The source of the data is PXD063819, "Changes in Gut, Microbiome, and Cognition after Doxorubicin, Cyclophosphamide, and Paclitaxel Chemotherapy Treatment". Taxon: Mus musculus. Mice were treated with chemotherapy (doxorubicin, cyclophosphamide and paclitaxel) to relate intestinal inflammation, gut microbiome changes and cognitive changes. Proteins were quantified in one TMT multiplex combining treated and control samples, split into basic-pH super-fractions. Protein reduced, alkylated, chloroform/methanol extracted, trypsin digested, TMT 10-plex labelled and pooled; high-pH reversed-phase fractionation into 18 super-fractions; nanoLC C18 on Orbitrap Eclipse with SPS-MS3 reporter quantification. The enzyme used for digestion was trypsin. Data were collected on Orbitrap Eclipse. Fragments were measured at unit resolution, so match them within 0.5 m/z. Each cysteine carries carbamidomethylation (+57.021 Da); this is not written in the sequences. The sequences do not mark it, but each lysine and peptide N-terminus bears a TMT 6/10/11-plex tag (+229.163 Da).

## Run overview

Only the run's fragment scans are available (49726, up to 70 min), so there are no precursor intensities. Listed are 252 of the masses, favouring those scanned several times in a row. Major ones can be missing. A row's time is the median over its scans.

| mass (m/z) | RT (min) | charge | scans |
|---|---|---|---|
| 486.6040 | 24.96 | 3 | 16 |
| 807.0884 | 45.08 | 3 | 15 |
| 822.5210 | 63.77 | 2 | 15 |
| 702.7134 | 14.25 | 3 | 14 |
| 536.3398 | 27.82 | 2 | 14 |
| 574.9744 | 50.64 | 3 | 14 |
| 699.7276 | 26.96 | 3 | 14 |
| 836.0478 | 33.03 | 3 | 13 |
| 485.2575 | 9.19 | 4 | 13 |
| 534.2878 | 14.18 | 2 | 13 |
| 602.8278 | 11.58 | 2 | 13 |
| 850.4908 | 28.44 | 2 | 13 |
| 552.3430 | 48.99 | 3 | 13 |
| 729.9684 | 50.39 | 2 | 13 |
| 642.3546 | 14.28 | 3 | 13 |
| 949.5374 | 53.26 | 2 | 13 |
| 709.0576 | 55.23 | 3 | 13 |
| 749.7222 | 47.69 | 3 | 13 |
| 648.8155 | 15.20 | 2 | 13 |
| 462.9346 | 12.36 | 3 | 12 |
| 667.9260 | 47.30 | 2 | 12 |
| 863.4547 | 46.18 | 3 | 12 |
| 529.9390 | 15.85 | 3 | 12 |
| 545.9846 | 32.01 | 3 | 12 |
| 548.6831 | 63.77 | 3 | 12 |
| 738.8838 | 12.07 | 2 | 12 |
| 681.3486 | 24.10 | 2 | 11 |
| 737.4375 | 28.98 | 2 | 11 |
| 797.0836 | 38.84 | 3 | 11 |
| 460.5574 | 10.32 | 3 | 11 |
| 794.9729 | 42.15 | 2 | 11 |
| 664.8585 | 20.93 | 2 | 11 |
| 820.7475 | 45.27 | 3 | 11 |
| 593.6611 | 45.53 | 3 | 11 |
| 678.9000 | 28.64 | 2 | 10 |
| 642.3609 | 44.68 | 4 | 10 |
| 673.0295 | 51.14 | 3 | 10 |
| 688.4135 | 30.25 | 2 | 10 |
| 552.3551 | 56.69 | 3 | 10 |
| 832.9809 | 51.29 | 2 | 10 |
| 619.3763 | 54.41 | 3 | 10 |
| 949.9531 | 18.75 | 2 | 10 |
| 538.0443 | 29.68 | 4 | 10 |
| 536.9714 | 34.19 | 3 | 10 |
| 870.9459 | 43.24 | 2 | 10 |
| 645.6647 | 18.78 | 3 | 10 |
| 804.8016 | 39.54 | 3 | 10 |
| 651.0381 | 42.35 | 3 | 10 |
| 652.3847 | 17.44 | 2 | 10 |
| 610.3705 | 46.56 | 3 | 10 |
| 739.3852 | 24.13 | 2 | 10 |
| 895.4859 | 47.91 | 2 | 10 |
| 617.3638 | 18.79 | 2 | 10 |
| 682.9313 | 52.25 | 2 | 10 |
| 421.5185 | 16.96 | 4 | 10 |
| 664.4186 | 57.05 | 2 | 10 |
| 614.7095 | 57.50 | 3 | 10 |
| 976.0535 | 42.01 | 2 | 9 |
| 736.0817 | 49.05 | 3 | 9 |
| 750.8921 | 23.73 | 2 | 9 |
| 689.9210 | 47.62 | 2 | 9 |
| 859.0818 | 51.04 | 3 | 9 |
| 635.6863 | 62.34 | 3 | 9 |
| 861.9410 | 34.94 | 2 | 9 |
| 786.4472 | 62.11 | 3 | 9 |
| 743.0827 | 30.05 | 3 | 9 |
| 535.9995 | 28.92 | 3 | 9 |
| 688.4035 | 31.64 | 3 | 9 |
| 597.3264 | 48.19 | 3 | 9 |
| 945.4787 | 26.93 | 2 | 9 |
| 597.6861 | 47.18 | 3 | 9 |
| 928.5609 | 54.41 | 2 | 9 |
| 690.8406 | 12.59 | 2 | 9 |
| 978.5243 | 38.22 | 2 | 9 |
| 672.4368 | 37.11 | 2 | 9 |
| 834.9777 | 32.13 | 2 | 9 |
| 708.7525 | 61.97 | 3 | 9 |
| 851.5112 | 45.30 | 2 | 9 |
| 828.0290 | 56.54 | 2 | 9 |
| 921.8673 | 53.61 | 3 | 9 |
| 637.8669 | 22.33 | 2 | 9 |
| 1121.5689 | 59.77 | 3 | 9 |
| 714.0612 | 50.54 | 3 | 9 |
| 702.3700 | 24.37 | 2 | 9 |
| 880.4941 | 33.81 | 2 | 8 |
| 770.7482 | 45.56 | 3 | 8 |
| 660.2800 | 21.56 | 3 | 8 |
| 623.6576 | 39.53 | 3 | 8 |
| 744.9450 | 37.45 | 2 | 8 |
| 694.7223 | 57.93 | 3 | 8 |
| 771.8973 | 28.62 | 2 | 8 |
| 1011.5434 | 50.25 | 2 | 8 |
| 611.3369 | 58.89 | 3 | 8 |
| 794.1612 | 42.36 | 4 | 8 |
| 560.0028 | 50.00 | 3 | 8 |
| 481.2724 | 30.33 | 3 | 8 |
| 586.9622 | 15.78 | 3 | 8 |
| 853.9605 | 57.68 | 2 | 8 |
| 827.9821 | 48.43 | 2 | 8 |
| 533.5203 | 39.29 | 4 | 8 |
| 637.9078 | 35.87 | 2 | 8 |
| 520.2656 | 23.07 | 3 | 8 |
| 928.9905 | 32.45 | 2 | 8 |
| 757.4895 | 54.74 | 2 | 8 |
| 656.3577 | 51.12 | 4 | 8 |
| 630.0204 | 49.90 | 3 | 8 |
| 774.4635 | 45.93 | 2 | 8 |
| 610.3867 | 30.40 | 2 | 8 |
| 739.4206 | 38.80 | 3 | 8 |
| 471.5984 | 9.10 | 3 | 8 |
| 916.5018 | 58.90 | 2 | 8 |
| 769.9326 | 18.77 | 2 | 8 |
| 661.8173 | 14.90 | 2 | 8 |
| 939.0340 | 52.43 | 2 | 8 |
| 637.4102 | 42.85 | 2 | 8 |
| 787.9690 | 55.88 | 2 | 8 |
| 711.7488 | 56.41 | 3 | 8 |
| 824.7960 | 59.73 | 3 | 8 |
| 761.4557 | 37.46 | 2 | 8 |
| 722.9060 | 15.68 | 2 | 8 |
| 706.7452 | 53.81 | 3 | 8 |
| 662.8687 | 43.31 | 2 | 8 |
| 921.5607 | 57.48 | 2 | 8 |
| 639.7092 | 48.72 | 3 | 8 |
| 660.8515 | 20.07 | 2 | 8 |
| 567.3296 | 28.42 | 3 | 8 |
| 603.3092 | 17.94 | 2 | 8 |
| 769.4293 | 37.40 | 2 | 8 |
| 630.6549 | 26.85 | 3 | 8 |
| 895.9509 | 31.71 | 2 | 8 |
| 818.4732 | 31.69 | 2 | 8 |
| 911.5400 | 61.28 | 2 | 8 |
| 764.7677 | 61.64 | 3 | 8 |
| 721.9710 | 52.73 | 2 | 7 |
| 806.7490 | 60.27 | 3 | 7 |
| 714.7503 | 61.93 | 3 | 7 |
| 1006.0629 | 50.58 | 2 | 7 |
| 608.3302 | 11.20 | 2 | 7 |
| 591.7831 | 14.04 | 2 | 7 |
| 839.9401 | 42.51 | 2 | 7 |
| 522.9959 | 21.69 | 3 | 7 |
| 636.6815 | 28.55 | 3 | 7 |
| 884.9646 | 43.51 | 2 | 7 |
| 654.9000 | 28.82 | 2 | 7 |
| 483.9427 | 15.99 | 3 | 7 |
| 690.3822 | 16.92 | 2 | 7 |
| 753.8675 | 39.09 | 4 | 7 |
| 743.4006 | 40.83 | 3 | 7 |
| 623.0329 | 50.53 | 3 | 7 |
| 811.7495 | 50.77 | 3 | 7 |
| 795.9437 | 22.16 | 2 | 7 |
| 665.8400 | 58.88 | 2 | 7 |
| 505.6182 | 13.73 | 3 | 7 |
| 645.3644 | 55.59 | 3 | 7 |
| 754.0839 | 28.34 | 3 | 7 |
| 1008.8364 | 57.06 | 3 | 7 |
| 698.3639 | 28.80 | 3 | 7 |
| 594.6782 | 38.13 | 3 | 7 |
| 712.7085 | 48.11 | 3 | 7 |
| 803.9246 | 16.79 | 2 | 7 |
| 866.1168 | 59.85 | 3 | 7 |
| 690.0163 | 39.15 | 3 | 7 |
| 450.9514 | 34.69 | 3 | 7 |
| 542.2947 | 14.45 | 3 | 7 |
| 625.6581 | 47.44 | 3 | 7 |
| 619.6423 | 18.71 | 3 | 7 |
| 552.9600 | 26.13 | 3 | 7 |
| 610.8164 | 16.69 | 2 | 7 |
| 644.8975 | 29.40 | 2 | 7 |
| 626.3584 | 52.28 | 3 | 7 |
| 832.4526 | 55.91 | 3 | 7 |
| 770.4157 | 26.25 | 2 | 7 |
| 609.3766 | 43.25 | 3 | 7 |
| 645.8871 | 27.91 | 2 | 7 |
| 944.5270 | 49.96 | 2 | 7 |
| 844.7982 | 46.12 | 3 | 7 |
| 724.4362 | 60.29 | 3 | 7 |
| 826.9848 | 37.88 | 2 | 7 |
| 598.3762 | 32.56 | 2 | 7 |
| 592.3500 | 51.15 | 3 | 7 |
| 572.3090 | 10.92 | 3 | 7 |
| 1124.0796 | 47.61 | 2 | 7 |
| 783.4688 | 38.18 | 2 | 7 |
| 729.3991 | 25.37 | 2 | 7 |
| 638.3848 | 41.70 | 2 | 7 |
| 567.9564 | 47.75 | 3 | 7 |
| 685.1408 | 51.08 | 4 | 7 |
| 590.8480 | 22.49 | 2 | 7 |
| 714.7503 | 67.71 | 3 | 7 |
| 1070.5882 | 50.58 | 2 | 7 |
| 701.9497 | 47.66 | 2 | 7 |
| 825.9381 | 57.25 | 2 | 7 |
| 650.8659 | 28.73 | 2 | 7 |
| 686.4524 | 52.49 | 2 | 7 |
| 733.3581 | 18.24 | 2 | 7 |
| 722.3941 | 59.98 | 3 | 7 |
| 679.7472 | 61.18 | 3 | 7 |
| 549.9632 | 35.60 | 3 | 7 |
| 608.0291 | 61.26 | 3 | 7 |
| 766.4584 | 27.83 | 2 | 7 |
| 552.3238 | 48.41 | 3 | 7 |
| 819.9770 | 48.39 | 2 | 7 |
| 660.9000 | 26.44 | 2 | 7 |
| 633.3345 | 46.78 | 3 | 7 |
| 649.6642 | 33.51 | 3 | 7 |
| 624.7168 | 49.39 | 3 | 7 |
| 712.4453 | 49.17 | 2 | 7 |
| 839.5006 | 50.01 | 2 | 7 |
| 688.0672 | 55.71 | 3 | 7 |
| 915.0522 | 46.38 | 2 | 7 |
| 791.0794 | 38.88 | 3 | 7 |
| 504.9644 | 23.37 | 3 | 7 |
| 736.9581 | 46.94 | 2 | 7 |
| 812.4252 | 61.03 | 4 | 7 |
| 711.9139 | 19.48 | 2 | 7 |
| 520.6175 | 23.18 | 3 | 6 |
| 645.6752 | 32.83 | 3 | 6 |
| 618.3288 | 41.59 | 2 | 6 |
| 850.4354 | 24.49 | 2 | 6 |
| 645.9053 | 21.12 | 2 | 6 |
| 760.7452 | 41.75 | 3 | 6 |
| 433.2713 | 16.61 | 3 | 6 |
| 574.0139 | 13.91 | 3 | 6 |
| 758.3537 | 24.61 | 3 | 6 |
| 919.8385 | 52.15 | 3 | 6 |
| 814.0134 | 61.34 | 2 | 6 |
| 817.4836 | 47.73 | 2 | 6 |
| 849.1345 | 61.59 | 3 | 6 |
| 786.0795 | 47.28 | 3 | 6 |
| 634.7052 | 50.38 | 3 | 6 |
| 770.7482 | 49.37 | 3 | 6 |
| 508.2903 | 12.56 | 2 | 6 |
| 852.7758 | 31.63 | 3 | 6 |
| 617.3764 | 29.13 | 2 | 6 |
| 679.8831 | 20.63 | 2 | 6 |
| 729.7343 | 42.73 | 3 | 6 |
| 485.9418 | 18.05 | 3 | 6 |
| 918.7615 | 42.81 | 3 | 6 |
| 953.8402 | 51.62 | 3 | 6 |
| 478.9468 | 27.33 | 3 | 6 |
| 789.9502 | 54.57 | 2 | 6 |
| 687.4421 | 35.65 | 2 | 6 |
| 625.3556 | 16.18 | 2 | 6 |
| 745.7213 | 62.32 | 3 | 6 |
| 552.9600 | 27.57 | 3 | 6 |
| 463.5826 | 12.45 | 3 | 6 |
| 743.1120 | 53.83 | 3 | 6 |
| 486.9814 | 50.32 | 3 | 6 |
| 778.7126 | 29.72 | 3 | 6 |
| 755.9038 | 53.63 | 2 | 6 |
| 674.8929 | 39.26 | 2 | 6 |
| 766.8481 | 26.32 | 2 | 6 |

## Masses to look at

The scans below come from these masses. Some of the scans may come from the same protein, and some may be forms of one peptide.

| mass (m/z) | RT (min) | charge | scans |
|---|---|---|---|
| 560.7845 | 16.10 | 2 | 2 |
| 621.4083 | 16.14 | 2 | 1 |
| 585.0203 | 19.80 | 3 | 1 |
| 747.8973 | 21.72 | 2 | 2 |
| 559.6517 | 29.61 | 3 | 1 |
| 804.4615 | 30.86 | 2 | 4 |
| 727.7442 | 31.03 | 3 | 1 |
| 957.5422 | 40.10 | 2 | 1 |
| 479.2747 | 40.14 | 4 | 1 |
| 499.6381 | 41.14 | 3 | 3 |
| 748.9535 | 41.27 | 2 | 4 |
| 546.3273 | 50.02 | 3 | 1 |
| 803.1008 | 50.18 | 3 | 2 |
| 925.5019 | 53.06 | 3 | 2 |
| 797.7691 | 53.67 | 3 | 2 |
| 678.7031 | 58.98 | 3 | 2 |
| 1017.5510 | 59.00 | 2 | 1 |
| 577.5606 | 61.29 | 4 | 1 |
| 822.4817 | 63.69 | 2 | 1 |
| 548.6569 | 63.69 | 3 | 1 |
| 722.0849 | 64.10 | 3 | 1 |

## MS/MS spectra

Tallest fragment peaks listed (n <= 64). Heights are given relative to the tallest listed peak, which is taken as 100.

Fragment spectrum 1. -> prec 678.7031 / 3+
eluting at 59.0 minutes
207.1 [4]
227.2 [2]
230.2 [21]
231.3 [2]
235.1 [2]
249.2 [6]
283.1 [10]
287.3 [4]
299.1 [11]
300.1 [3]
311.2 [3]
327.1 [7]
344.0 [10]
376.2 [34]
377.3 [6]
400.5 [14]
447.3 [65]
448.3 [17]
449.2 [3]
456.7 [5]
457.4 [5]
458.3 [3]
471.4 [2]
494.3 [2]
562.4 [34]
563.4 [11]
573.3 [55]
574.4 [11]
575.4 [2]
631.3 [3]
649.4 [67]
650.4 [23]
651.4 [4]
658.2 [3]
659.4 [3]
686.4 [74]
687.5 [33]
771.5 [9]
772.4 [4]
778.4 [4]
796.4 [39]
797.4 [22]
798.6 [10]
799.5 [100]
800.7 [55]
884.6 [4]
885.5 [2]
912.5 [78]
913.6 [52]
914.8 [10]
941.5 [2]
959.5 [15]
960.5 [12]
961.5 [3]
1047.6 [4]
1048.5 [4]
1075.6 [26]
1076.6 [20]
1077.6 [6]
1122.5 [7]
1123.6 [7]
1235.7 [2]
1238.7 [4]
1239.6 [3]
Annotation: [(376.2, "y1"), (447.3, "y2"), (562.4, "y3"), (649.4, "y4"), (796.4, "y5"), (959.5, "y6"), (1122.5, "y7"), (1235.7, "y8"), (573.3, "b3"), (686.4, "b4"), (799.5, "b5"), (400.5, "b5 2+"), (912.5, "b6"), (456.7, "b6 2+"), (1075.6, "b7"), (1238.7, "b8"), (778.4, "y5-H2O"), (941.5, "y6-H2O"), (471.4, "y6-H2O 2+"), (771.5, "a5"), (377.3, "y1 M+1"), (448.3, "y2 M+1"), (563.4, "y3 M+1"), (574.4, "b3 M+1"), (650.4, "y4 M+1"), (687.5, "b4 M+1"), (797.4, "y5 M+1"), (913.6, "b6 M+1"), (960.5, "y6 M+1"), (1076.6, "b7 M+1"), (1239.6, "b8 M+1")]
ID: NNDLILYYFSDAK
Confidence in the match: firm
Source protein: Long-chain-fatty-acid--CoA ligase 5 (Acsl5, Q8JZR0)

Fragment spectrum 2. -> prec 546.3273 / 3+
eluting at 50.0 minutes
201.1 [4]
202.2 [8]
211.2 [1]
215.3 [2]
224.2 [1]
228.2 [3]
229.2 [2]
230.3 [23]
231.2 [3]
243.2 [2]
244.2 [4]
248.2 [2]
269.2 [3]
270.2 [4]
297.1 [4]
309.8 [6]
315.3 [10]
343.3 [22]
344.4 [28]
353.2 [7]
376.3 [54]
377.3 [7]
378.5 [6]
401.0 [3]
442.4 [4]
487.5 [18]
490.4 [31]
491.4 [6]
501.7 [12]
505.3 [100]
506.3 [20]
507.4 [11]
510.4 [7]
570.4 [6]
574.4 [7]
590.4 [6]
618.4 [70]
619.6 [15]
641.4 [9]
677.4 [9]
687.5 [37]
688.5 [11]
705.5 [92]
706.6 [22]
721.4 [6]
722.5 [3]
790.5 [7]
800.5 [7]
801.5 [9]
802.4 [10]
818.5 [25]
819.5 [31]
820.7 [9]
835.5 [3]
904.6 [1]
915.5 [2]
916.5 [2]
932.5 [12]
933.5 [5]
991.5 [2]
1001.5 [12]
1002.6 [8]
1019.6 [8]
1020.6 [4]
Annotation: [(376.3, "y1"), (505.3, "y2"), (819.5, "y5"), (574.4, "y8 2+"), (343.3, "b1"), (490.4, "b2"), (818.5, "b5"), (800.5, "b5-H2O"), (315.3, "a1"), (590.4, "a3"), (677.4, "a4"), (618.4, "y3 or b3"), (687.5, "b4-H2O or y4-H2O"), (705.5, "y4 or b4"), (801.5, "y5-H2O or b5-NH3"), (932.5, "b6 or y6"), (1001.5, "b7-H2O or y7-H2O"), (1019.6, "b7 or y7"), (377.3, "y1 M+1"), (491.4, "b2 M+1"), (506.3, "y2 M+1"), (820.7, "y5 M+1")]
ID: LFQSLNSLEK
Confidence in the match: firm
Source protein: Alpha-mannosidase 2 (Man2a1, P27046)

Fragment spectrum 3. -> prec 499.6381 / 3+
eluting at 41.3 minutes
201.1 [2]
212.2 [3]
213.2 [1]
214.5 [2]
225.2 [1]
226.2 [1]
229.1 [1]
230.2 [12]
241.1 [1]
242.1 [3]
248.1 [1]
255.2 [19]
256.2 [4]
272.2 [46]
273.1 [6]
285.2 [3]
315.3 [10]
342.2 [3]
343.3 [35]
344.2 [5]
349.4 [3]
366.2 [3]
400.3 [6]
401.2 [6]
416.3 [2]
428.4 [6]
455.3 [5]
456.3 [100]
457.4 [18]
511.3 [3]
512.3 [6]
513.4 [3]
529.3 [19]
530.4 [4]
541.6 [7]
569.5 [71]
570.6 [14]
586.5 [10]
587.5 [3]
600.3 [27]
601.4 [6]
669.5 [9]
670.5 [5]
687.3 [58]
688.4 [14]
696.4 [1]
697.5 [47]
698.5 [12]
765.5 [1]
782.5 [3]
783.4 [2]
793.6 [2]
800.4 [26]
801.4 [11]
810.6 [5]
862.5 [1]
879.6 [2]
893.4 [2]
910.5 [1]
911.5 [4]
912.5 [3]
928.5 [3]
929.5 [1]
Annotation: [(272.2, "y2"), (401.2, "y3"), (529.3, "y4"), (600.3, "y5"), (687.3, "y6"), (800.4, "y7"), (928.5, "y8"), (343.3, "b1"), (456.3, "b2"), (569.5, "b3"), (697.5, "b4"), (810.6, "b5"), (255.2, "y2-NH3"), (511.3, "y4-H2O"), (782.5, "y7-H2O"), (911.5, "y8-NH3"), (879.6, "b6-H2O"), (315.3, "a1"), (428.4, "a2"), (669.5, "a4"), (457.4, "b2 M+1"), (530.4, "y4 M+1"), (570.6, "b3 M+1"), (601.4, "y5 M+1"), (688.4, "y6 M+1"), (698.5, "b4 M+1"), (783.4, "y7-H2O M+1"), (801.4, "y7 M+1"), (912.5, "y8-NH3 M+1"), (929.5, "y8 M+1")]
ID: IIIQLSAQEPR
Confidence in the match: firm
Source protein: Alpha-mannosidase 2 (Man2a1, P27046)

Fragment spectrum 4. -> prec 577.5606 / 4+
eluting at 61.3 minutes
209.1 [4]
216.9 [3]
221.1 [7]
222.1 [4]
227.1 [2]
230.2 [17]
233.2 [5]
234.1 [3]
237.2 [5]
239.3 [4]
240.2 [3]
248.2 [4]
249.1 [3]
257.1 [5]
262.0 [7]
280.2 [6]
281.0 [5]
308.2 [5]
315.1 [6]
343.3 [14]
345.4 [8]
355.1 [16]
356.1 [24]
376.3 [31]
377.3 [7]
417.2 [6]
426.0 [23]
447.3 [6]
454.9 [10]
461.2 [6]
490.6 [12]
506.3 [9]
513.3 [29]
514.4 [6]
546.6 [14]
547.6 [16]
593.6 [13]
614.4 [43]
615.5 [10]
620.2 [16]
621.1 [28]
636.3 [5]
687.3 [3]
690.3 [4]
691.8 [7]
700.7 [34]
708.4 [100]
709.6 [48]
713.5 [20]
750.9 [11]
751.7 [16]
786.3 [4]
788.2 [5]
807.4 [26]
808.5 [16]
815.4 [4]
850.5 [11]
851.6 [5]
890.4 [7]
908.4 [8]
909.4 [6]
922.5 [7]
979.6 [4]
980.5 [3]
Annotation: [(376.3, "y1"), (513.3, "y2"), (614.4, "y3"), (713.5, "y4"), (850.5, "y5"), (426.0, "y5 2+"), (979.6, "y6"), (490.6, "y6 2+"), (620.2, "y8 2+"), (700.7, "y9 2+"), (750.9, "y10 2+"), (343.3, "b1"), (506.3, "b2"), (708.4, "b4"), (807.4, "b5"), (908.4, "b6"), (454.9, "b6 2+"), (690.3, "b4-H2O"), (377.3, "y1 M+1"), (514.4, "y2 M+1"), (615.5, "y3 M+1"), (709.6, "b4 M+1"), (808.5, "b5 M+1"), (851.6, "y5 M+1"), (909.4, "b6 M+1"), (980.5, "y6 M+1")]
ID: IYSDVTCFLEHVTHK
Confidence in the match: firm
Source protein: Alpha-mannosidase 2 (Man2a1, P27046)

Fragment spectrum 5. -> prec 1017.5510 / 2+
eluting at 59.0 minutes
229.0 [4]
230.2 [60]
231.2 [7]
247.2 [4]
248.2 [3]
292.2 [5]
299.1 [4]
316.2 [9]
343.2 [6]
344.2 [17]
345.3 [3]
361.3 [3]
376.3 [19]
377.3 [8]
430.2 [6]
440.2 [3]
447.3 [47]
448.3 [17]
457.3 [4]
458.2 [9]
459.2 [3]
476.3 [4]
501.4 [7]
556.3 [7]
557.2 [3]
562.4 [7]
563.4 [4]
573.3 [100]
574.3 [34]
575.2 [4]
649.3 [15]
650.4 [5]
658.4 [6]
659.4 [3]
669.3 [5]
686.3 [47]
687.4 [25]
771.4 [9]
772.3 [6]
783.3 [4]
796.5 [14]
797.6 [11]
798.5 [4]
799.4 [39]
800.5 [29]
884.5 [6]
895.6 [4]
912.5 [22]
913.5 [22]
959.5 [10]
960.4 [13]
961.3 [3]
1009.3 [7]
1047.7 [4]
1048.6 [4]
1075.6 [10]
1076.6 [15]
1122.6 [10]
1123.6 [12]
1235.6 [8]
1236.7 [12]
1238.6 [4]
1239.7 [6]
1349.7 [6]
The same neutral mass as scan 1, in a different charge state and at about the same time. The peaks in common include scan 1's y1, y2, y3, y4, y5, y6, y7 and y8.
Annotation: [(376.3, "y1"), (447.3, "y2"), (562.4, "y3"), (649.3, "y4"), (796.5, "y5"), (959.5, "y6"), (1122.6, "y7"), (1235.6, "y8"), (344.2, "b1"), (458.2, "b2"), (573.3, "b3"), (686.3, "b4"), (799.4, "b5"), (912.5, "b6"), (1075.6, "b7"), (1238.6, "b8"), (440.2, "b2-H2O"), (556.3, "b3-NH3"), (669.3, "b4-NH3"), (895.6, "b6-NH3"), (316.2, "a1"), (658.4, "a4"), (771.4, "a5"), (884.5, "a6"), (1047.7, "a7"), (448.3, "y2 M+1"), (459.2, "b2 M+1"), (574.3, "b3 M+1"), (650.4, "y4 M+1"), (687.4, "b4 M+1")]
ID: NNDLILYYFSDAK
Confidence in the match: firm
Source protein: Long-chain-fatty-acid--CoA ligase 5 (Acsl5, Q8JZR0)

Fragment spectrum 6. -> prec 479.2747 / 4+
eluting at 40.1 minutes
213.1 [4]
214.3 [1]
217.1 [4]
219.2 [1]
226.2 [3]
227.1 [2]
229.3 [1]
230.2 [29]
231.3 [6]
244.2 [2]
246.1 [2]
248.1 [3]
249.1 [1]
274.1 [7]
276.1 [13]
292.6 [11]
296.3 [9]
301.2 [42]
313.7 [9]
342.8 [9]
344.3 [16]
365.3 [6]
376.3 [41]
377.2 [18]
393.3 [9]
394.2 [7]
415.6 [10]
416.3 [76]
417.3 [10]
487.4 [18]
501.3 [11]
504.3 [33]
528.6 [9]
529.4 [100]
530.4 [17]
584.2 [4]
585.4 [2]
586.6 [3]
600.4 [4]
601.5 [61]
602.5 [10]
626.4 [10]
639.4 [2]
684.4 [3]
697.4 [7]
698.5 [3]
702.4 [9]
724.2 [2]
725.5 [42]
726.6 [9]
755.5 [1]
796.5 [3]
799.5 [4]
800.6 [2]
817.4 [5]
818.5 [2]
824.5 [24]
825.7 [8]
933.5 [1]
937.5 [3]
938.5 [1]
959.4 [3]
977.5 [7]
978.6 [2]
Annotation: [(376.3, "y1"), (504.3, "y2"), (601.5, "y3"), (702.4, "y4"), (817.4, "y5"), (977.5, "y6"), (301.2, "b1"), (416.3, "b2"), (529.4, "b3"), (626.4, "b4"), (313.7, "b4 2+"), (725.5, "b5"), (824.5, "b6"), (937.5, "b7"), (487.4, "y2-NH3"), (799.5, "y5-H2O"), (417.3, "b2 M+1"), (530.4, "b3 M+1"), (602.5, "y3 M+1"), (726.6, "b5 M+1"), (818.5, "y5 M+1"), (825.7, "b6 M+1"), (938.5, "b7 M+1"), (978.6, "y6 M+1")]
ID: ADIPVVICDTPQK
Confidence in the match: firm
Source protein: Long-chain-fatty-acid--CoA ligase 5 (Acsl5, Q8JZR0)

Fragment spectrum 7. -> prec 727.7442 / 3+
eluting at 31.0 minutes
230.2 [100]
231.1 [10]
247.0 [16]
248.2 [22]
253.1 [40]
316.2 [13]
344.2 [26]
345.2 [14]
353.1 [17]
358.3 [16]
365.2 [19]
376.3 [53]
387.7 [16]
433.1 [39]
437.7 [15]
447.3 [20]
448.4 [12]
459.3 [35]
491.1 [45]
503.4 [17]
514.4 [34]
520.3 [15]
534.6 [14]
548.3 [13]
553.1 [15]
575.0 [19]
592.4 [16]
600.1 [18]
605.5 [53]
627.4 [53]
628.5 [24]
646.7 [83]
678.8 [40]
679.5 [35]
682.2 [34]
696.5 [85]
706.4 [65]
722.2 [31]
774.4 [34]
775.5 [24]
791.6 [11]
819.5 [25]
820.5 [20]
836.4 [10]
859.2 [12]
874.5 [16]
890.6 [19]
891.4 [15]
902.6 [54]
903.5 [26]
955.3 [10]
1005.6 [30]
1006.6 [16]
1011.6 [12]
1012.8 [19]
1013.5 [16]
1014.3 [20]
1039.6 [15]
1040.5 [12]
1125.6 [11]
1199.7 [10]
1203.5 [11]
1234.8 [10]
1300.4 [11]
Annotation: [(376.3, "y1"), (447.3, "y2"), (548.3, "y3"), (605.5, "y4"), (706.4, "y5"), (819.5, "y6"), (890.6, "y7"), (1005.6, "y8"), (503.4, "y8 2+"), (344.2, "b1"), (514.4, "b3"), (627.4, "b4"), (774.4, "b5"), (902.6, "b6"), (1039.6, "b7"), (520.3, "b7 2+"), (646.7, "b9 2+"), (682.2, "b10 2+"), (358.3, "y1-H2O"), (1125.6, "y9-NH3"), (859.2, "b14-H2O 2+"), (316.2, "a1"), (874.5, "a6"), (1011.6, "a7"), (628.5, "b4 M+1"), (1006.6, "y8 M+1"), (1040.5, "b7 M+1")]
ID: NLGLFQHHDAITGTAK
Confidence in the match: firm
Source protein: Alpha-mannosidase 2 (Man2a1, P27046)

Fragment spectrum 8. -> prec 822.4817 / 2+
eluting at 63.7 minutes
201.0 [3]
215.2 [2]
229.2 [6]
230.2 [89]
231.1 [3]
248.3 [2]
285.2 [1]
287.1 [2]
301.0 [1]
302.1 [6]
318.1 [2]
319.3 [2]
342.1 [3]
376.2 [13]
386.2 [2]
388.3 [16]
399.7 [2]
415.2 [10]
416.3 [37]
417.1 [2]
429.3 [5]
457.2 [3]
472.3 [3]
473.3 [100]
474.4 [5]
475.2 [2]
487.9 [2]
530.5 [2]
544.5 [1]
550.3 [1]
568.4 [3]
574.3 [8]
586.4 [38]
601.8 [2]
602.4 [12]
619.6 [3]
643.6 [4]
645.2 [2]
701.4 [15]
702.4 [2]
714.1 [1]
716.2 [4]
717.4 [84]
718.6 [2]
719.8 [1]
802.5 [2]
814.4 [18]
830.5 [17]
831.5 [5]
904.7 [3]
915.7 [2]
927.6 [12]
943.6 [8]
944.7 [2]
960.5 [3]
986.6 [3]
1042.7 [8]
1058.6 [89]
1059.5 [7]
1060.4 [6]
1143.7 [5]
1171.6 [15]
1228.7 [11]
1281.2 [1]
Annotation: [(376.2, "y1"), (473.3, "y2"), (586.4, "y3"), (701.4, "y4"), (814.4, "y5"), (927.6, "y6"), (1042.7, "y7"), (1228.7, "y8"), (416.3, "b1"), (602.4, "b2"), (717.4, "b3"), (830.5, "b4"), (943.6, "b5"), (1058.6, "b6"), (1171.6, "b7"), (568.4, "y3-H2O"), (388.3, "a1"), (574.3, "a2"), (802.5, "a4"), (1143.7, "a7"), (417.1, "b1 M+1"), (474.4, "y2 M+1"), (702.4, "y4 M+1"), (718.6, "b3 M+1"), (831.5, "b4 M+1"), (944.7, "b5 M+1"), (1059.5, "b6 M+1")]
ID: WWDIIDIPK
Confidence in the match: firm
Source protein: Alpha-mannosidase 2 (Man2a1, P27046)

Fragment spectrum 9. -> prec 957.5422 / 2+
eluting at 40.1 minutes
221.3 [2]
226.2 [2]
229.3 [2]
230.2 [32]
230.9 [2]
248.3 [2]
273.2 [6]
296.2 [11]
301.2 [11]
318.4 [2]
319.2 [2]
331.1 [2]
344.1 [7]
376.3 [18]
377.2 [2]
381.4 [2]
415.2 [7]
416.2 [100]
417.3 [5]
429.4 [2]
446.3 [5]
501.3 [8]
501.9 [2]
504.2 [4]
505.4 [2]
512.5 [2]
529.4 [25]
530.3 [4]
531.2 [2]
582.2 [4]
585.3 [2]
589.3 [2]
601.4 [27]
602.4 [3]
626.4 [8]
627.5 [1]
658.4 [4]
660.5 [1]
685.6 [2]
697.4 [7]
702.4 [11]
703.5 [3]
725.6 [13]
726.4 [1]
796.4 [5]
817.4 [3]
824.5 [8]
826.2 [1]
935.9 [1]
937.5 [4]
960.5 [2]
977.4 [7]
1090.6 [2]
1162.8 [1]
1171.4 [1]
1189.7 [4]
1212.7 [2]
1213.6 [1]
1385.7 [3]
The same neutral mass as scan 6, at another charge and at about the same time. The peaks in common include scan 6's b5, b6, b7, y1, y3, y4, y5 and y6.
Annotation: [(376.3, "y1"), (601.4, "y3"), (702.4, "y4"), (817.4, "y5"), (977.4, "y6"), (1090.6, "y7"), (1189.7, "y8"), (1385.7, "y10"), (301.2, "b1"), (416.2, "b2"), (529.4, "b3"), (626.4, "b4"), (725.6, "b5"), (824.5, "b6"), (937.5, "b7"), (1212.7, "b9"), (273.2, "a1"), (501.3, "a3"), (796.4, "a6"), (377.2, "y1 M+1"), (417.3, "b2 M+1"), (530.3, "b3 M+1"), (602.4, "y3 M+1"), (627.5, "b4 M+1"), (703.5, "y4 M+1"), (726.4, "b5 M+1"), (1213.6, "b9 M+1")]
ID: ADIPVVICDTPQK
Confidence in the match: firm
Source protein: Long-chain-fatty-acid--CoA ligase 5 (Acsl5, Q8JZR0)

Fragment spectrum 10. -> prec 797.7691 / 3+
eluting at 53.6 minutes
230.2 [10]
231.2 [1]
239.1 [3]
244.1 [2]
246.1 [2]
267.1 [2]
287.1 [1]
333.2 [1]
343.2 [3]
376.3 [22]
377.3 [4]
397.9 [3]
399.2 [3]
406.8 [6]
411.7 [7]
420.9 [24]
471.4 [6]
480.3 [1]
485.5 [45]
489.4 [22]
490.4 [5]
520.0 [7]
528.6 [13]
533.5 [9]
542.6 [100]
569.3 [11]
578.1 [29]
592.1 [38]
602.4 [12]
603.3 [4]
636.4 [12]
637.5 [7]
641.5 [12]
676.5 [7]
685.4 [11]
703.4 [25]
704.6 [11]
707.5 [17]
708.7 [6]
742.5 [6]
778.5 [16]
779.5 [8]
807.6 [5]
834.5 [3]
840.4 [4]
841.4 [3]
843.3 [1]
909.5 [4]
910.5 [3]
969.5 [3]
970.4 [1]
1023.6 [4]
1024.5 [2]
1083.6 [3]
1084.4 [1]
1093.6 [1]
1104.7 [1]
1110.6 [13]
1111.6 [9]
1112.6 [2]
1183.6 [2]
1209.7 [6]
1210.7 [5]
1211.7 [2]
Annotation: [(376.3, "y1"), (489.4, "y2"), (636.4, "y3"), (707.5, "y4"), (778.5, "y5"), (909.5, "y6"), (1023.6, "y7"), (1110.6, "y8"), (1209.7, "y9"), (602.4, "b4"), (703.4, "b5"), (840.4, "b6"), (420.9, "b6 2+"), (969.5, "b7"), (485.5, "b7 2+"), (1083.6, "b8"), (542.6, "b8 2+"), (592.1, "b9 2+"), (641.5, "b10 2+"), (807.6, "b13 2+"), (533.5, "b8-H2O 2+"), (377.3, "y1 M+1"), (490.4, "y2 M+1"), (603.3, "b4 M+1"), (704.6, "b5 M+1"), (708.7, "y4 M+1"), (779.5, "y5 M+1"), (841.4, "b6 M+1"), (910.5, "y6 M+1"), (970.4, "b7 M+1"), (1024.5, "y7 M+1"), (1084.4, "b8 M+1"), (1111.6, "y8 M+1"), (1210.7, "y9 M+1")]
ID: GAMLTHENVVSNMAAFLK
Confidence in the match: firm
Source protein: Long-chain-fatty-acid--CoA ligase 5 (Acsl5, Q8JZR0)

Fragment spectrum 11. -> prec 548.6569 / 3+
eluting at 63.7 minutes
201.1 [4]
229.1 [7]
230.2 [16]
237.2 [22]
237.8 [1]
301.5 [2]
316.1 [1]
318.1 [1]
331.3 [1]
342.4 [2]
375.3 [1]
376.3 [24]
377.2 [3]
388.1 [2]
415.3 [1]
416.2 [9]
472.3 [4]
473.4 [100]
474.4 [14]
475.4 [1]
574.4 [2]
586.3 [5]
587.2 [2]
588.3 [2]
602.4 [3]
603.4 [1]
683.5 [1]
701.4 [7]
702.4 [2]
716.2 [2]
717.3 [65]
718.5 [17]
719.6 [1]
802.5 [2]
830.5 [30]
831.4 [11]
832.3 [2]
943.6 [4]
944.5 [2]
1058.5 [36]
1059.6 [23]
Same neutral mass as scan 8, in a different charge state and at about the same time. Recurring here: that scan's b2, b3, b4, b5, b6, y1, y2 and y4.
Annotation: [(376.3, "y1"), (473.4, "y2"), (237.2, "y2 2+"), (701.4, "y4"), (416.2, "b1"), (602.4, "b2"), (717.3, "b3"), (830.5, "b4"), (943.6, "b5"), (472.3, "b5 2+"), (1058.5, "b6"), (377.2, "y1 M+1"), (474.4, "y2 M+1"), (603.4, "b2 M+1"), (702.4, "y4 M+1"), (718.5, "b3 M+1"), (831.4, "b4 M+1"), (944.5, "b5 M+1"), (1059.6, "b6 M+1")]
ID: WWDIIDIPK
Confidence in the match: firm
Source protein: Alpha-mannosidase 2 (Man2a1, P27046)

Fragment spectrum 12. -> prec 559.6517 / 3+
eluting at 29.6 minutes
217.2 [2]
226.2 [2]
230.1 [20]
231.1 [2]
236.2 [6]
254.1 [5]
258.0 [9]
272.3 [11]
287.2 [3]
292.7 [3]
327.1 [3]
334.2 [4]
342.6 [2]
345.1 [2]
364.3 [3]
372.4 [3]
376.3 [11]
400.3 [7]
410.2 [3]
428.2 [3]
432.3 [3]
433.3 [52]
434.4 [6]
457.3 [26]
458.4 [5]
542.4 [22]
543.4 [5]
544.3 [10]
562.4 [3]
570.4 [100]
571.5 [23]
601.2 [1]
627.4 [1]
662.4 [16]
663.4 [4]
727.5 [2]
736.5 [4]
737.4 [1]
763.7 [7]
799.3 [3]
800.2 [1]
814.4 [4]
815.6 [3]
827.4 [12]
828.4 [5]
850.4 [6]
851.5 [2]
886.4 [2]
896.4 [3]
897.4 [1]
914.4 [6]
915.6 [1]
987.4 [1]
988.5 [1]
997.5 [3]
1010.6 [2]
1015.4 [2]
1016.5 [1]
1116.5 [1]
Annotation: [(376.3, "y1"), (433.3, "y2"), (662.4, "y4"), (850.4, "y6"), (1010.6, "y7"), (287.2, "b1"), (400.3, "b2"), (457.3, "b3"), (570.4, "b4"), (827.4, "b6"), (914.4, "b7"), (544.3, "y3-NH3"), (997.5, "b8-H2O"), (372.4, "a2"), (542.4, "a4"), (434.4, "y2 M+1"), (458.4, "b3 M+1"), (571.5, "b4 M+1"), (663.4, "y4 M+1"), (828.4, "b6 M+1"), (851.5, "y6 M+1"), (915.6, "b7 M+1")]
ID: GIGLPCSTTQGK
Confidence in the match: firm
Source protein: Alpha-mannosidase 2 (Man2a1, P27046)

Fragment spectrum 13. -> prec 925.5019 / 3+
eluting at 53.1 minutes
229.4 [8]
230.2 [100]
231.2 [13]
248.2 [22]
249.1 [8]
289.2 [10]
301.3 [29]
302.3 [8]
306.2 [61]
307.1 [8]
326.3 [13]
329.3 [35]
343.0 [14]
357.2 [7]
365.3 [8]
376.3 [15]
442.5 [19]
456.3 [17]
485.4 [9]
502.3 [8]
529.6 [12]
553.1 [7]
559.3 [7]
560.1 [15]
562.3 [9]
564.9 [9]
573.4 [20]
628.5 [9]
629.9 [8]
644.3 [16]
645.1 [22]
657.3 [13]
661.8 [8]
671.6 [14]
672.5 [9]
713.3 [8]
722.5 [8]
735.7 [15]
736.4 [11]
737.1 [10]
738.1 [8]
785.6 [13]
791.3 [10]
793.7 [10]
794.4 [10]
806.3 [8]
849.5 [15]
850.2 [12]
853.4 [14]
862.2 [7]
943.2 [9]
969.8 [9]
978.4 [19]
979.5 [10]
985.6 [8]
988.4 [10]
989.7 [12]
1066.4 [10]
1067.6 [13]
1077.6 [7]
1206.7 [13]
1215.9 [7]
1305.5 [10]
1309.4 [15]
Annotation: [(306.2, "y2"), (978.4, "y8"), (1077.6, "y9"), (1066.4, "y17 2+"), (329.3, "b1"), (442.5, "b2"), (529.6, "b3"), (644.3, "b4"), (573.4, "b7 2+"), (671.6, "b9 2+"), (736.4, "b10 2+"), (785.6, "b11 2+"), (849.5, "b12 2+"), (289.2, "y2-NH3"), (806.3, "y14-H2O 2+"), (713.3, "b5-H2O"), (301.3, "a1"), (979.5, "y8 M+1")]
ID: VLSDSGKPVEVQVSAVWNDMR
Confidence in the match: firm
Source protein: Alpha-mannosidase 2 (Man2a1, P27046)

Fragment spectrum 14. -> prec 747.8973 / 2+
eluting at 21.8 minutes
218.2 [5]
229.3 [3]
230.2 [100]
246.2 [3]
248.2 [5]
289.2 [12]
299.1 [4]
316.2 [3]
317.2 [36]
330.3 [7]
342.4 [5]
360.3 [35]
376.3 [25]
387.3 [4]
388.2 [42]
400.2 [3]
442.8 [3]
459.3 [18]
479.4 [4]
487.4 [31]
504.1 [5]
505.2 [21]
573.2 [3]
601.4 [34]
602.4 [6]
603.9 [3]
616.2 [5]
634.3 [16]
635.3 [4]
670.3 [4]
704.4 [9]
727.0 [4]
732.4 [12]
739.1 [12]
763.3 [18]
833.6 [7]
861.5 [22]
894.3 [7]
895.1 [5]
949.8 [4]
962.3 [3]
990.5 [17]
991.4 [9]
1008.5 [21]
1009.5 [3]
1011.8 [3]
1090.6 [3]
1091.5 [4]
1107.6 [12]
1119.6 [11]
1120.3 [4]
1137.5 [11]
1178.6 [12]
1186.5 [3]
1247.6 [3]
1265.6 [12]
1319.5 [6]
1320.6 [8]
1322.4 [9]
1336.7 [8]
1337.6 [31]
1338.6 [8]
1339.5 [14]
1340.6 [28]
Annotation: [(376.3, "y1"), (634.3, "y3"), (763.3, "y4"), (1008.5, "y6"), (1107.6, "y7"), (1178.6, "y8"), (317.2, "b1"), (388.2, "b2"), (487.4, "b3"), (601.4, "b4"), (732.4, "b5"), (861.5, "b6"), (990.5, "b7"), (1119.6, "b8"), (289.2, "a1"), (360.3, "a2"), (459.3, "a3"), (704.4, "a5"), (1091.5, "a8"), (505.2, "y2 or y6 2+"), (739.1, "precursor-H2O 2+"), (602.4, "b4 M+1"), (635.3, "y3 M+1"), (991.4, "b7 M+1"), (1009.5, "y6 M+1")]
ID: SAVNMEEEK
Confidence in the match: firm
Source protein: Alpha-mannosidase 2 (Man2a1, P27046)

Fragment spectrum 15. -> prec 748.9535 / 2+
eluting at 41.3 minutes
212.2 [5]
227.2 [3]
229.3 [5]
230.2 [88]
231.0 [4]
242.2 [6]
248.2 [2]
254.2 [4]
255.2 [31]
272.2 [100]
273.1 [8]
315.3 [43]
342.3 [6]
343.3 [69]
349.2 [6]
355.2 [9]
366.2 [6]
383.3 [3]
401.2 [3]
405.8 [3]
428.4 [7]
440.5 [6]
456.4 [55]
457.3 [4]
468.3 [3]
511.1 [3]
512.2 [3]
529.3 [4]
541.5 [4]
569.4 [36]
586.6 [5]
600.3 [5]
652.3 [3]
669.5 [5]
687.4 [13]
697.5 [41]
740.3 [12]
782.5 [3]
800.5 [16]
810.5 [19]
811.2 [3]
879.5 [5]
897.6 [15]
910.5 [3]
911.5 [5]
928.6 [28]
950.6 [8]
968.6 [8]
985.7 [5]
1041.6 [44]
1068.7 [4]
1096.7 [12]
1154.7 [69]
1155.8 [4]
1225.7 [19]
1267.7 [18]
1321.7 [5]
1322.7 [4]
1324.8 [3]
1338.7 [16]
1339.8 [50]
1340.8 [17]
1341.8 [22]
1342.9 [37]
The same neutral mass as scan 3, in a different charge state and at about the same time. Shared peaks include that scan's b5, y2, y3, y4, y5, y6, y7 and y8.
Annotation: [(272.2, "y2"), (401.2, "y3"), (529.3, "y4"), (600.3, "y5"), (687.4, "y6"), (800.5, "y7"), (928.6, "y8"), (1041.6, "y9"), (1154.7, "y10"), (343.3, "b1"), (456.4, "b2"), (569.4, "b3"), (697.5, "b4"), (810.5, "b5"), (897.6, "b6"), (968.6, "b7"), (1096.7, "b8"), (1225.7, "b9"), (254.2, "y2-H2O"), (255.2, "y2-NH3"), (383.3, "y3-H2O"), (910.5, "y8-H2O"), (911.5, "y8-NH3"), (879.5, "b6-H2O"), (950.6, "b7-H2O"), (315.3, "a1"), (428.4, "a2"), (541.5, "a3"), (1068.7, "a8"), (740.3, "precursor-H2O 2+"), (457.3, "b2 M+1"), (1155.8, "y10 M+1")]
ID: IIIQLSAQEPR
Confidence in the match: firm
Source protein: Alpha-mannosidase 2 (Man2a1, P27046)

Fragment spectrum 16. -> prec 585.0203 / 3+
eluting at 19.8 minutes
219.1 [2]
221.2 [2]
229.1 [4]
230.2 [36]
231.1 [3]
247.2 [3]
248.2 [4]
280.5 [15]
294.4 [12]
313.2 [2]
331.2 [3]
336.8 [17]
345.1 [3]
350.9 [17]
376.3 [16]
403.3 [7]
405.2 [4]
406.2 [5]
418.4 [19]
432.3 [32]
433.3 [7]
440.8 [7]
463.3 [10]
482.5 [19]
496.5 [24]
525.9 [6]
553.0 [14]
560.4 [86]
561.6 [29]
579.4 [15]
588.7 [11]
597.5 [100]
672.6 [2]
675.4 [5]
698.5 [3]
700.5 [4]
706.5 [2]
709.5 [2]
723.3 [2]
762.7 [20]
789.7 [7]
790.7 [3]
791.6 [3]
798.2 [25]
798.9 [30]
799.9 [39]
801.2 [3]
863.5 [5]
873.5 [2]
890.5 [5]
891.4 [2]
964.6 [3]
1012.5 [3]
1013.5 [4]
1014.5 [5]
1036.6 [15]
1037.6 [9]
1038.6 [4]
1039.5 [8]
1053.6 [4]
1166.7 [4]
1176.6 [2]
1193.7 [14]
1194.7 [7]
Annotation: [(376.3, "y1"), (463.3, "y2"), (560.4, "y3"), (675.4, "y4"), (890.5, "y6"), (1053.6, "y7"), (1166.7, "y8"), (294.4, "b1 2+"), (700.5, "b2"), (350.9, "b2 2+"), (863.5, "b3"), (432.3, "b3 2+"), (496.5, "b4 2+"), (1193.7, "b6"), (597.5, "b6 2+"), (1036.6, "y7-NH3"), (588.7, "b6-H2O 2+"), (672.6, "a2"), (579.4, "precursor-H2O 3+"), (891.4, "y6 M+1"), (1037.6, "y7-NH3 M+1"), (1194.7, "b6 M+1")]
ID: KLYQSDPSK
Confidence in the match: firm
Source protein: Alpha-mannosidase 2 (Man2a1, P27046)

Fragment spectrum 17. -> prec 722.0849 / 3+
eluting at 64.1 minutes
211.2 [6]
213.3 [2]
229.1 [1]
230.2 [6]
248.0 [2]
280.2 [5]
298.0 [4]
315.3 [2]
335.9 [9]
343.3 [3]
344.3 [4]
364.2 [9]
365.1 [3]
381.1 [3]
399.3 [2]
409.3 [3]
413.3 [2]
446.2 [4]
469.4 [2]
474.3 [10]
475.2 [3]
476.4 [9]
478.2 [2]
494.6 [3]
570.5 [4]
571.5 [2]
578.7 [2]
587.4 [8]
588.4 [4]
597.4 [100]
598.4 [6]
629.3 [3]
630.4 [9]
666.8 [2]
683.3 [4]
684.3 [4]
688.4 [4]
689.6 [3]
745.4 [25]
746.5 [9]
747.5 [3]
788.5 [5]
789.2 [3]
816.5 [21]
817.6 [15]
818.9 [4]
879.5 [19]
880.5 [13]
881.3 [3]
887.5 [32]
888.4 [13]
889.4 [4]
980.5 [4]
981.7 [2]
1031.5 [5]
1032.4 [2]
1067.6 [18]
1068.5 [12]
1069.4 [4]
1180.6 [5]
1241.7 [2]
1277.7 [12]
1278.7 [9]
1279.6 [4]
Annotation: [(683.3, "y5"), (879.5, "y7"), (980.5, "y8"), (1067.6, "y9"), (1180.6, "y10"), (1277.7, "y11"), (343.3, "b1"), (474.3, "b2"), (587.4, "b3"), (688.4, "b4"), (745.4, "b5"), (816.5, "b6"), (887.5, "b7"), (630.4, "y11-H2O 2+"), (315.3, "a1"), (788.5, "a6"), (475.2, "b2 M+1"), (588.4, "b3 M+1"), (746.5, "b5 M+1"), (880.5, "y7 M+1"), (888.4, "b7 M+1"), (981.7, "y8 M+1"), (1068.5, "y9 M+1"), (1278.7, "y11 M+1")]
ID: LMITGAAPISTPVLTFFR
Confidence in the match: firm
Source protein: Long-chain-fatty-acid--CoA ligase 5 (Acsl5, Q8JZR0)

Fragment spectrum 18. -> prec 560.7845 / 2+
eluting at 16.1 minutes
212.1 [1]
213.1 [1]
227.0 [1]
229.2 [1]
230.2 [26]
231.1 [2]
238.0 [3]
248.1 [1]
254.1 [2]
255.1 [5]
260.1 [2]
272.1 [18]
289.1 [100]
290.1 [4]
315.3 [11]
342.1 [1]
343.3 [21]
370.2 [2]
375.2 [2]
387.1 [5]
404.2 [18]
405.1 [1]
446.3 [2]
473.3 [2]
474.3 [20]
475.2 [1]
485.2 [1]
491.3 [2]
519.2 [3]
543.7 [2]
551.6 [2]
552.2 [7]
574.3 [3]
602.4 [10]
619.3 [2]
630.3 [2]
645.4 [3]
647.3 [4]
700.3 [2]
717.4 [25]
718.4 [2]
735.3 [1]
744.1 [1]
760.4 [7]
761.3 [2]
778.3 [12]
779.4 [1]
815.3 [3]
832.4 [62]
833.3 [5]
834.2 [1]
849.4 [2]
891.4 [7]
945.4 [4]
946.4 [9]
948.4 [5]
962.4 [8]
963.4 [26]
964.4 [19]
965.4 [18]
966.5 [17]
Annotation: [(289.1, "y2"), (404.2, "y3"), (519.2, "y4"), (260.1, "y4 2+"), (647.3, "y5"), (778.3, "y6"), (343.3, "b1"), (474.3, "b2"), (602.4, "b3"), (717.4, "b4"), (832.4, "b5"), (946.4, "b6"), (272.1, "y2-NH3"), (387.1, "y3-NH3"), (760.4, "y6-H2O"), (815.3, "b5-NH3"), (315.3, "a1"), (446.3, "a2"), (574.3, "a3"), (405.1, "y3 M+1"), (475.2, "b2 M+1"), (718.4, "b4 M+1"), (779.4, "y6 M+1"), (833.3, "b5 M+1")]
ID: LMQDDNR
Confidence in the match: firm
Source protein: Alpha-mannosidase 2 (Man2a1, P27046) (or a close relative)

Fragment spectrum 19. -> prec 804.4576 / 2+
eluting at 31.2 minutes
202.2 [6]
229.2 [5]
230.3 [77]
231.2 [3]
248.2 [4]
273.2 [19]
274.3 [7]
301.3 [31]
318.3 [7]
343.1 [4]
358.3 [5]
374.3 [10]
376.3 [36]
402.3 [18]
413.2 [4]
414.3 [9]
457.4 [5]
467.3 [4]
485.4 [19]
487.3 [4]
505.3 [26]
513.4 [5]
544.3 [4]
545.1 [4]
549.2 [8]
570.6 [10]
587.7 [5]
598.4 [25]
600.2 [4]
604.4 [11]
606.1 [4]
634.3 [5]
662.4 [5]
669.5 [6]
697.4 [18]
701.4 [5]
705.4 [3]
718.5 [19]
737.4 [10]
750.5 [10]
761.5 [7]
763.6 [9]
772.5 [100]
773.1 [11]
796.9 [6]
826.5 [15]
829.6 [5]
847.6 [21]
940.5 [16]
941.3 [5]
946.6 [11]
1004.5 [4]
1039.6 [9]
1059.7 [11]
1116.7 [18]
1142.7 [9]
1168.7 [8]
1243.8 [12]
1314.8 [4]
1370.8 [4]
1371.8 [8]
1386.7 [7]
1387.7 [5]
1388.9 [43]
Annotation: [(376.3, "y1"), (505.3, "y2"), (604.4, "y3"), (718.5, "y4"), (847.6, "y5"), (946.6, "y6"), (1059.7, "y7"), (301.3, "b1"), (402.3, "b2"), (549.2, "b3"), (662.4, "b4"), (761.5, "b5"), (1004.5, "b7"), (358.3, "y1-H2O"), (487.3, "y2-H2O"), (701.4, "y4-NH3"), (829.6, "y5-H2O"), (273.2, "a1"), (374.3, "a2")]
ID: ATM[Oxidation]LVENVEK
Confidence in the match: firm
Source protein: Long-chain-fatty-acid--CoA ligase 5 (Acsl5, Q8JZR0)

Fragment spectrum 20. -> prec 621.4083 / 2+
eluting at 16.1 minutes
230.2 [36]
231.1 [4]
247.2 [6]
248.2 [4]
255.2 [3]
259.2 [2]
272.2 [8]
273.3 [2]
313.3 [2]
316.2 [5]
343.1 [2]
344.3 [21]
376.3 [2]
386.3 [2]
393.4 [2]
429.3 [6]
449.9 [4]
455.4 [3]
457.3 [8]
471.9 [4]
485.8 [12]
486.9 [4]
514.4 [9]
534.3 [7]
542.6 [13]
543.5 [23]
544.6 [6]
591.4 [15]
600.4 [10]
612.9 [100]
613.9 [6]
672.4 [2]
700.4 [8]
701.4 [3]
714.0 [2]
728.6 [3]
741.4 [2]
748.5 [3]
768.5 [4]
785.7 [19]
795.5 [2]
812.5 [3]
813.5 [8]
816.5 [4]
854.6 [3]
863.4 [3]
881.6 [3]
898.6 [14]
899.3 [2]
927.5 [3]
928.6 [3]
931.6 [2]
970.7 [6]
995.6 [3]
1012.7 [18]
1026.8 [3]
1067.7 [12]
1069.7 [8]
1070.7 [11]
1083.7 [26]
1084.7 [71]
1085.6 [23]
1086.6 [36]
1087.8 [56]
Annotation: [(272.2, "y2"), (728.6, "y4"), (785.7, "y5"), (393.4, "y5 2+"), (898.6, "y6"), (449.9, "y6 2+"), (344.3, "b1"), (457.3, "b2"), (514.4, "b3"), (970.7, "b5"), (485.8, "b5 2+"), (1067.7, "b6"), (255.2, "y2-NH3"), (768.5, "y5-NH3"), (881.6, "y6-NH3"), (316.2, "a1"), (429.3, "a2")]
ID: NLGVKPR
Confidence in the match: firm
Source protein: Alpha-mannosidase 2 (Man2a1, P27046)

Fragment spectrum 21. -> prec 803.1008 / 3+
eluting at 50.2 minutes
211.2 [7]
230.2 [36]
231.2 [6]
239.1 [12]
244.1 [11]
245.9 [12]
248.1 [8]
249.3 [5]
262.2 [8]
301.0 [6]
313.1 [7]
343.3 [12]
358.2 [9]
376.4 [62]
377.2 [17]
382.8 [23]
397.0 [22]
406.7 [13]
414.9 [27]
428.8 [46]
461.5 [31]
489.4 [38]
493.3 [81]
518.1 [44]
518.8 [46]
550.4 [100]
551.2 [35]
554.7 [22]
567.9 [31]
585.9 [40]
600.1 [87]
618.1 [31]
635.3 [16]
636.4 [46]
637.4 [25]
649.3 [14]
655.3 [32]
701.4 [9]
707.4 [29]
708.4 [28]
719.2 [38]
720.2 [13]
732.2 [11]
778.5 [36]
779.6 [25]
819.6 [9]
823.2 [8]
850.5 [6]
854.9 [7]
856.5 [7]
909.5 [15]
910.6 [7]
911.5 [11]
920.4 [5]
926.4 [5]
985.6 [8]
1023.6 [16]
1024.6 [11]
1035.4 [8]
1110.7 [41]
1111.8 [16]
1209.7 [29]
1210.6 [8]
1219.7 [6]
Relative to scan 10, this peptide measures about 16.00 Da heavier. Recurring here: that scan's y2, y3, y4, y5, y6, y7, y8 and y9. Shifted by that mass, divided by the ion's charge: that scan's b5 to 719.2, b6 to 856.5, b6 2+ to 428.8, b7 to 985.6, b7 2+ to 493.3.
Annotation: [(376.4, "y1"), (489.4, "y2"), (636.4, "y3"), (707.4, "y4"), (778.5, "y5"), (909.5, "y6"), (1023.6, "y7"), (1110.7, "y8"), (1209.7, "y9"), (655.3, "y10 2+"), (635.3, "y15 3+"), (358.2, "b2"), (719.2, "b5"), (856.5, "b6"), (428.8, "b6 2+"), (985.6, "b7"), (493.3, "b7 2+"), (550.4, "b8 2+"), (600.1, "b9 2+"), (649.3, "b10 2+"), (701.4, "b5-H2O"), (377.2, "y1 M+1"), (637.4, "y3 M+1"), (720.2, "b5 M+1"), (910.6, "y6 M+1"), (1024.6, "y7 M+1"), (1111.8, "y8 M+1"), (1210.6, "y9 M+1")]
ID: GAM[Oxidation]LTHENVVSNMAAFLK
Confidence in the match: firm
Source protein: Long-chain-fatty-acid--CoA ligase 5 (Acsl5, Q8JZR0)

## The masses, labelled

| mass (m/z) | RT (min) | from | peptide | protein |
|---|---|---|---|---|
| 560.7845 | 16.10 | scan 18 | LMQDDNR | Man2a1 (or a close relative) |
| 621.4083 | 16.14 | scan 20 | NLGVKPR | Man2a1 |
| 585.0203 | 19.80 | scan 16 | KLYQSDPSK | Man2a1 |
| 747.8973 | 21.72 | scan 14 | SAVNMEEEK | Man2a1 |
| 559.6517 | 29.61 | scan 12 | GIGLPCSTTQGK | Man2a1 |
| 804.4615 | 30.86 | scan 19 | ATM[Oxidation]LVENVEK | Acsl5 |
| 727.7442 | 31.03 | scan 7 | NLGLFQHHDAITGTAK | Man2a1 |
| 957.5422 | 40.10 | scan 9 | ADIPVVICDTPQK | Acsl5 |
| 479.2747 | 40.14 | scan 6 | ADIPVVICDTPQK | Acsl5 |
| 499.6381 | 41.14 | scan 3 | IIIQLSAQEPR | Man2a1 |
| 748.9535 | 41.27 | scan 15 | IIIQLSAQEPR | Man2a1 |
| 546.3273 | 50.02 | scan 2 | LFQSLNSLEK | Man2a1 |
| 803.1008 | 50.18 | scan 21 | GAM[Oxidation]LTHENVVSNMAAFLK | Acsl5 |
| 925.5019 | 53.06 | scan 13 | VLSDSGKPVEVQVSAVWNDMR | Man2a1 |
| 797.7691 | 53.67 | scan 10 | GAMLTHENVVSNMAAFLK | Acsl5 |
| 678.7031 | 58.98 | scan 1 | NNDLILYYFSDAK | Acsl5 |
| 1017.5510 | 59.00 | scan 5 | NNDLILYYFSDAK | Acsl5 |
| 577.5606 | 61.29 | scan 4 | IYSDVTCFLEHVTHK | Man2a1 |
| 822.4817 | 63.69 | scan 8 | WWDIIDIPK | Man2a1 |
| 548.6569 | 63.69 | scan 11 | WWDIIDIPK | Man2a1 |
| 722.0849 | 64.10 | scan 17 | LMITGAAPISTPVLTFFR | Acsl5 |

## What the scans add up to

- Scans 1, 5, 6, 9, 10, 17, 19 and 21: 5 peptides of Long-chain-fatty-acid--CoA ligase 5 (Acsl5, Q8JZR0). These scans cover residues 63-75, 178-200, 270-287 and 415-432 of its 683 residues.
- Scans 2, 3, 4, 7, 8, 11, 12, 13, 14, 15, 16, 18 and 20: 11 peptides of Alpha-mannosidase 2 (Man2a1, P27046). These scans cover residues 221-229, 276-282, 561-576, 587-596, 611-619, 638-648, 675-695, 835-849, 959-965, 989-997 and 1087-1098 of its 1150 residues. 1 of the peptides could also come from a close relative.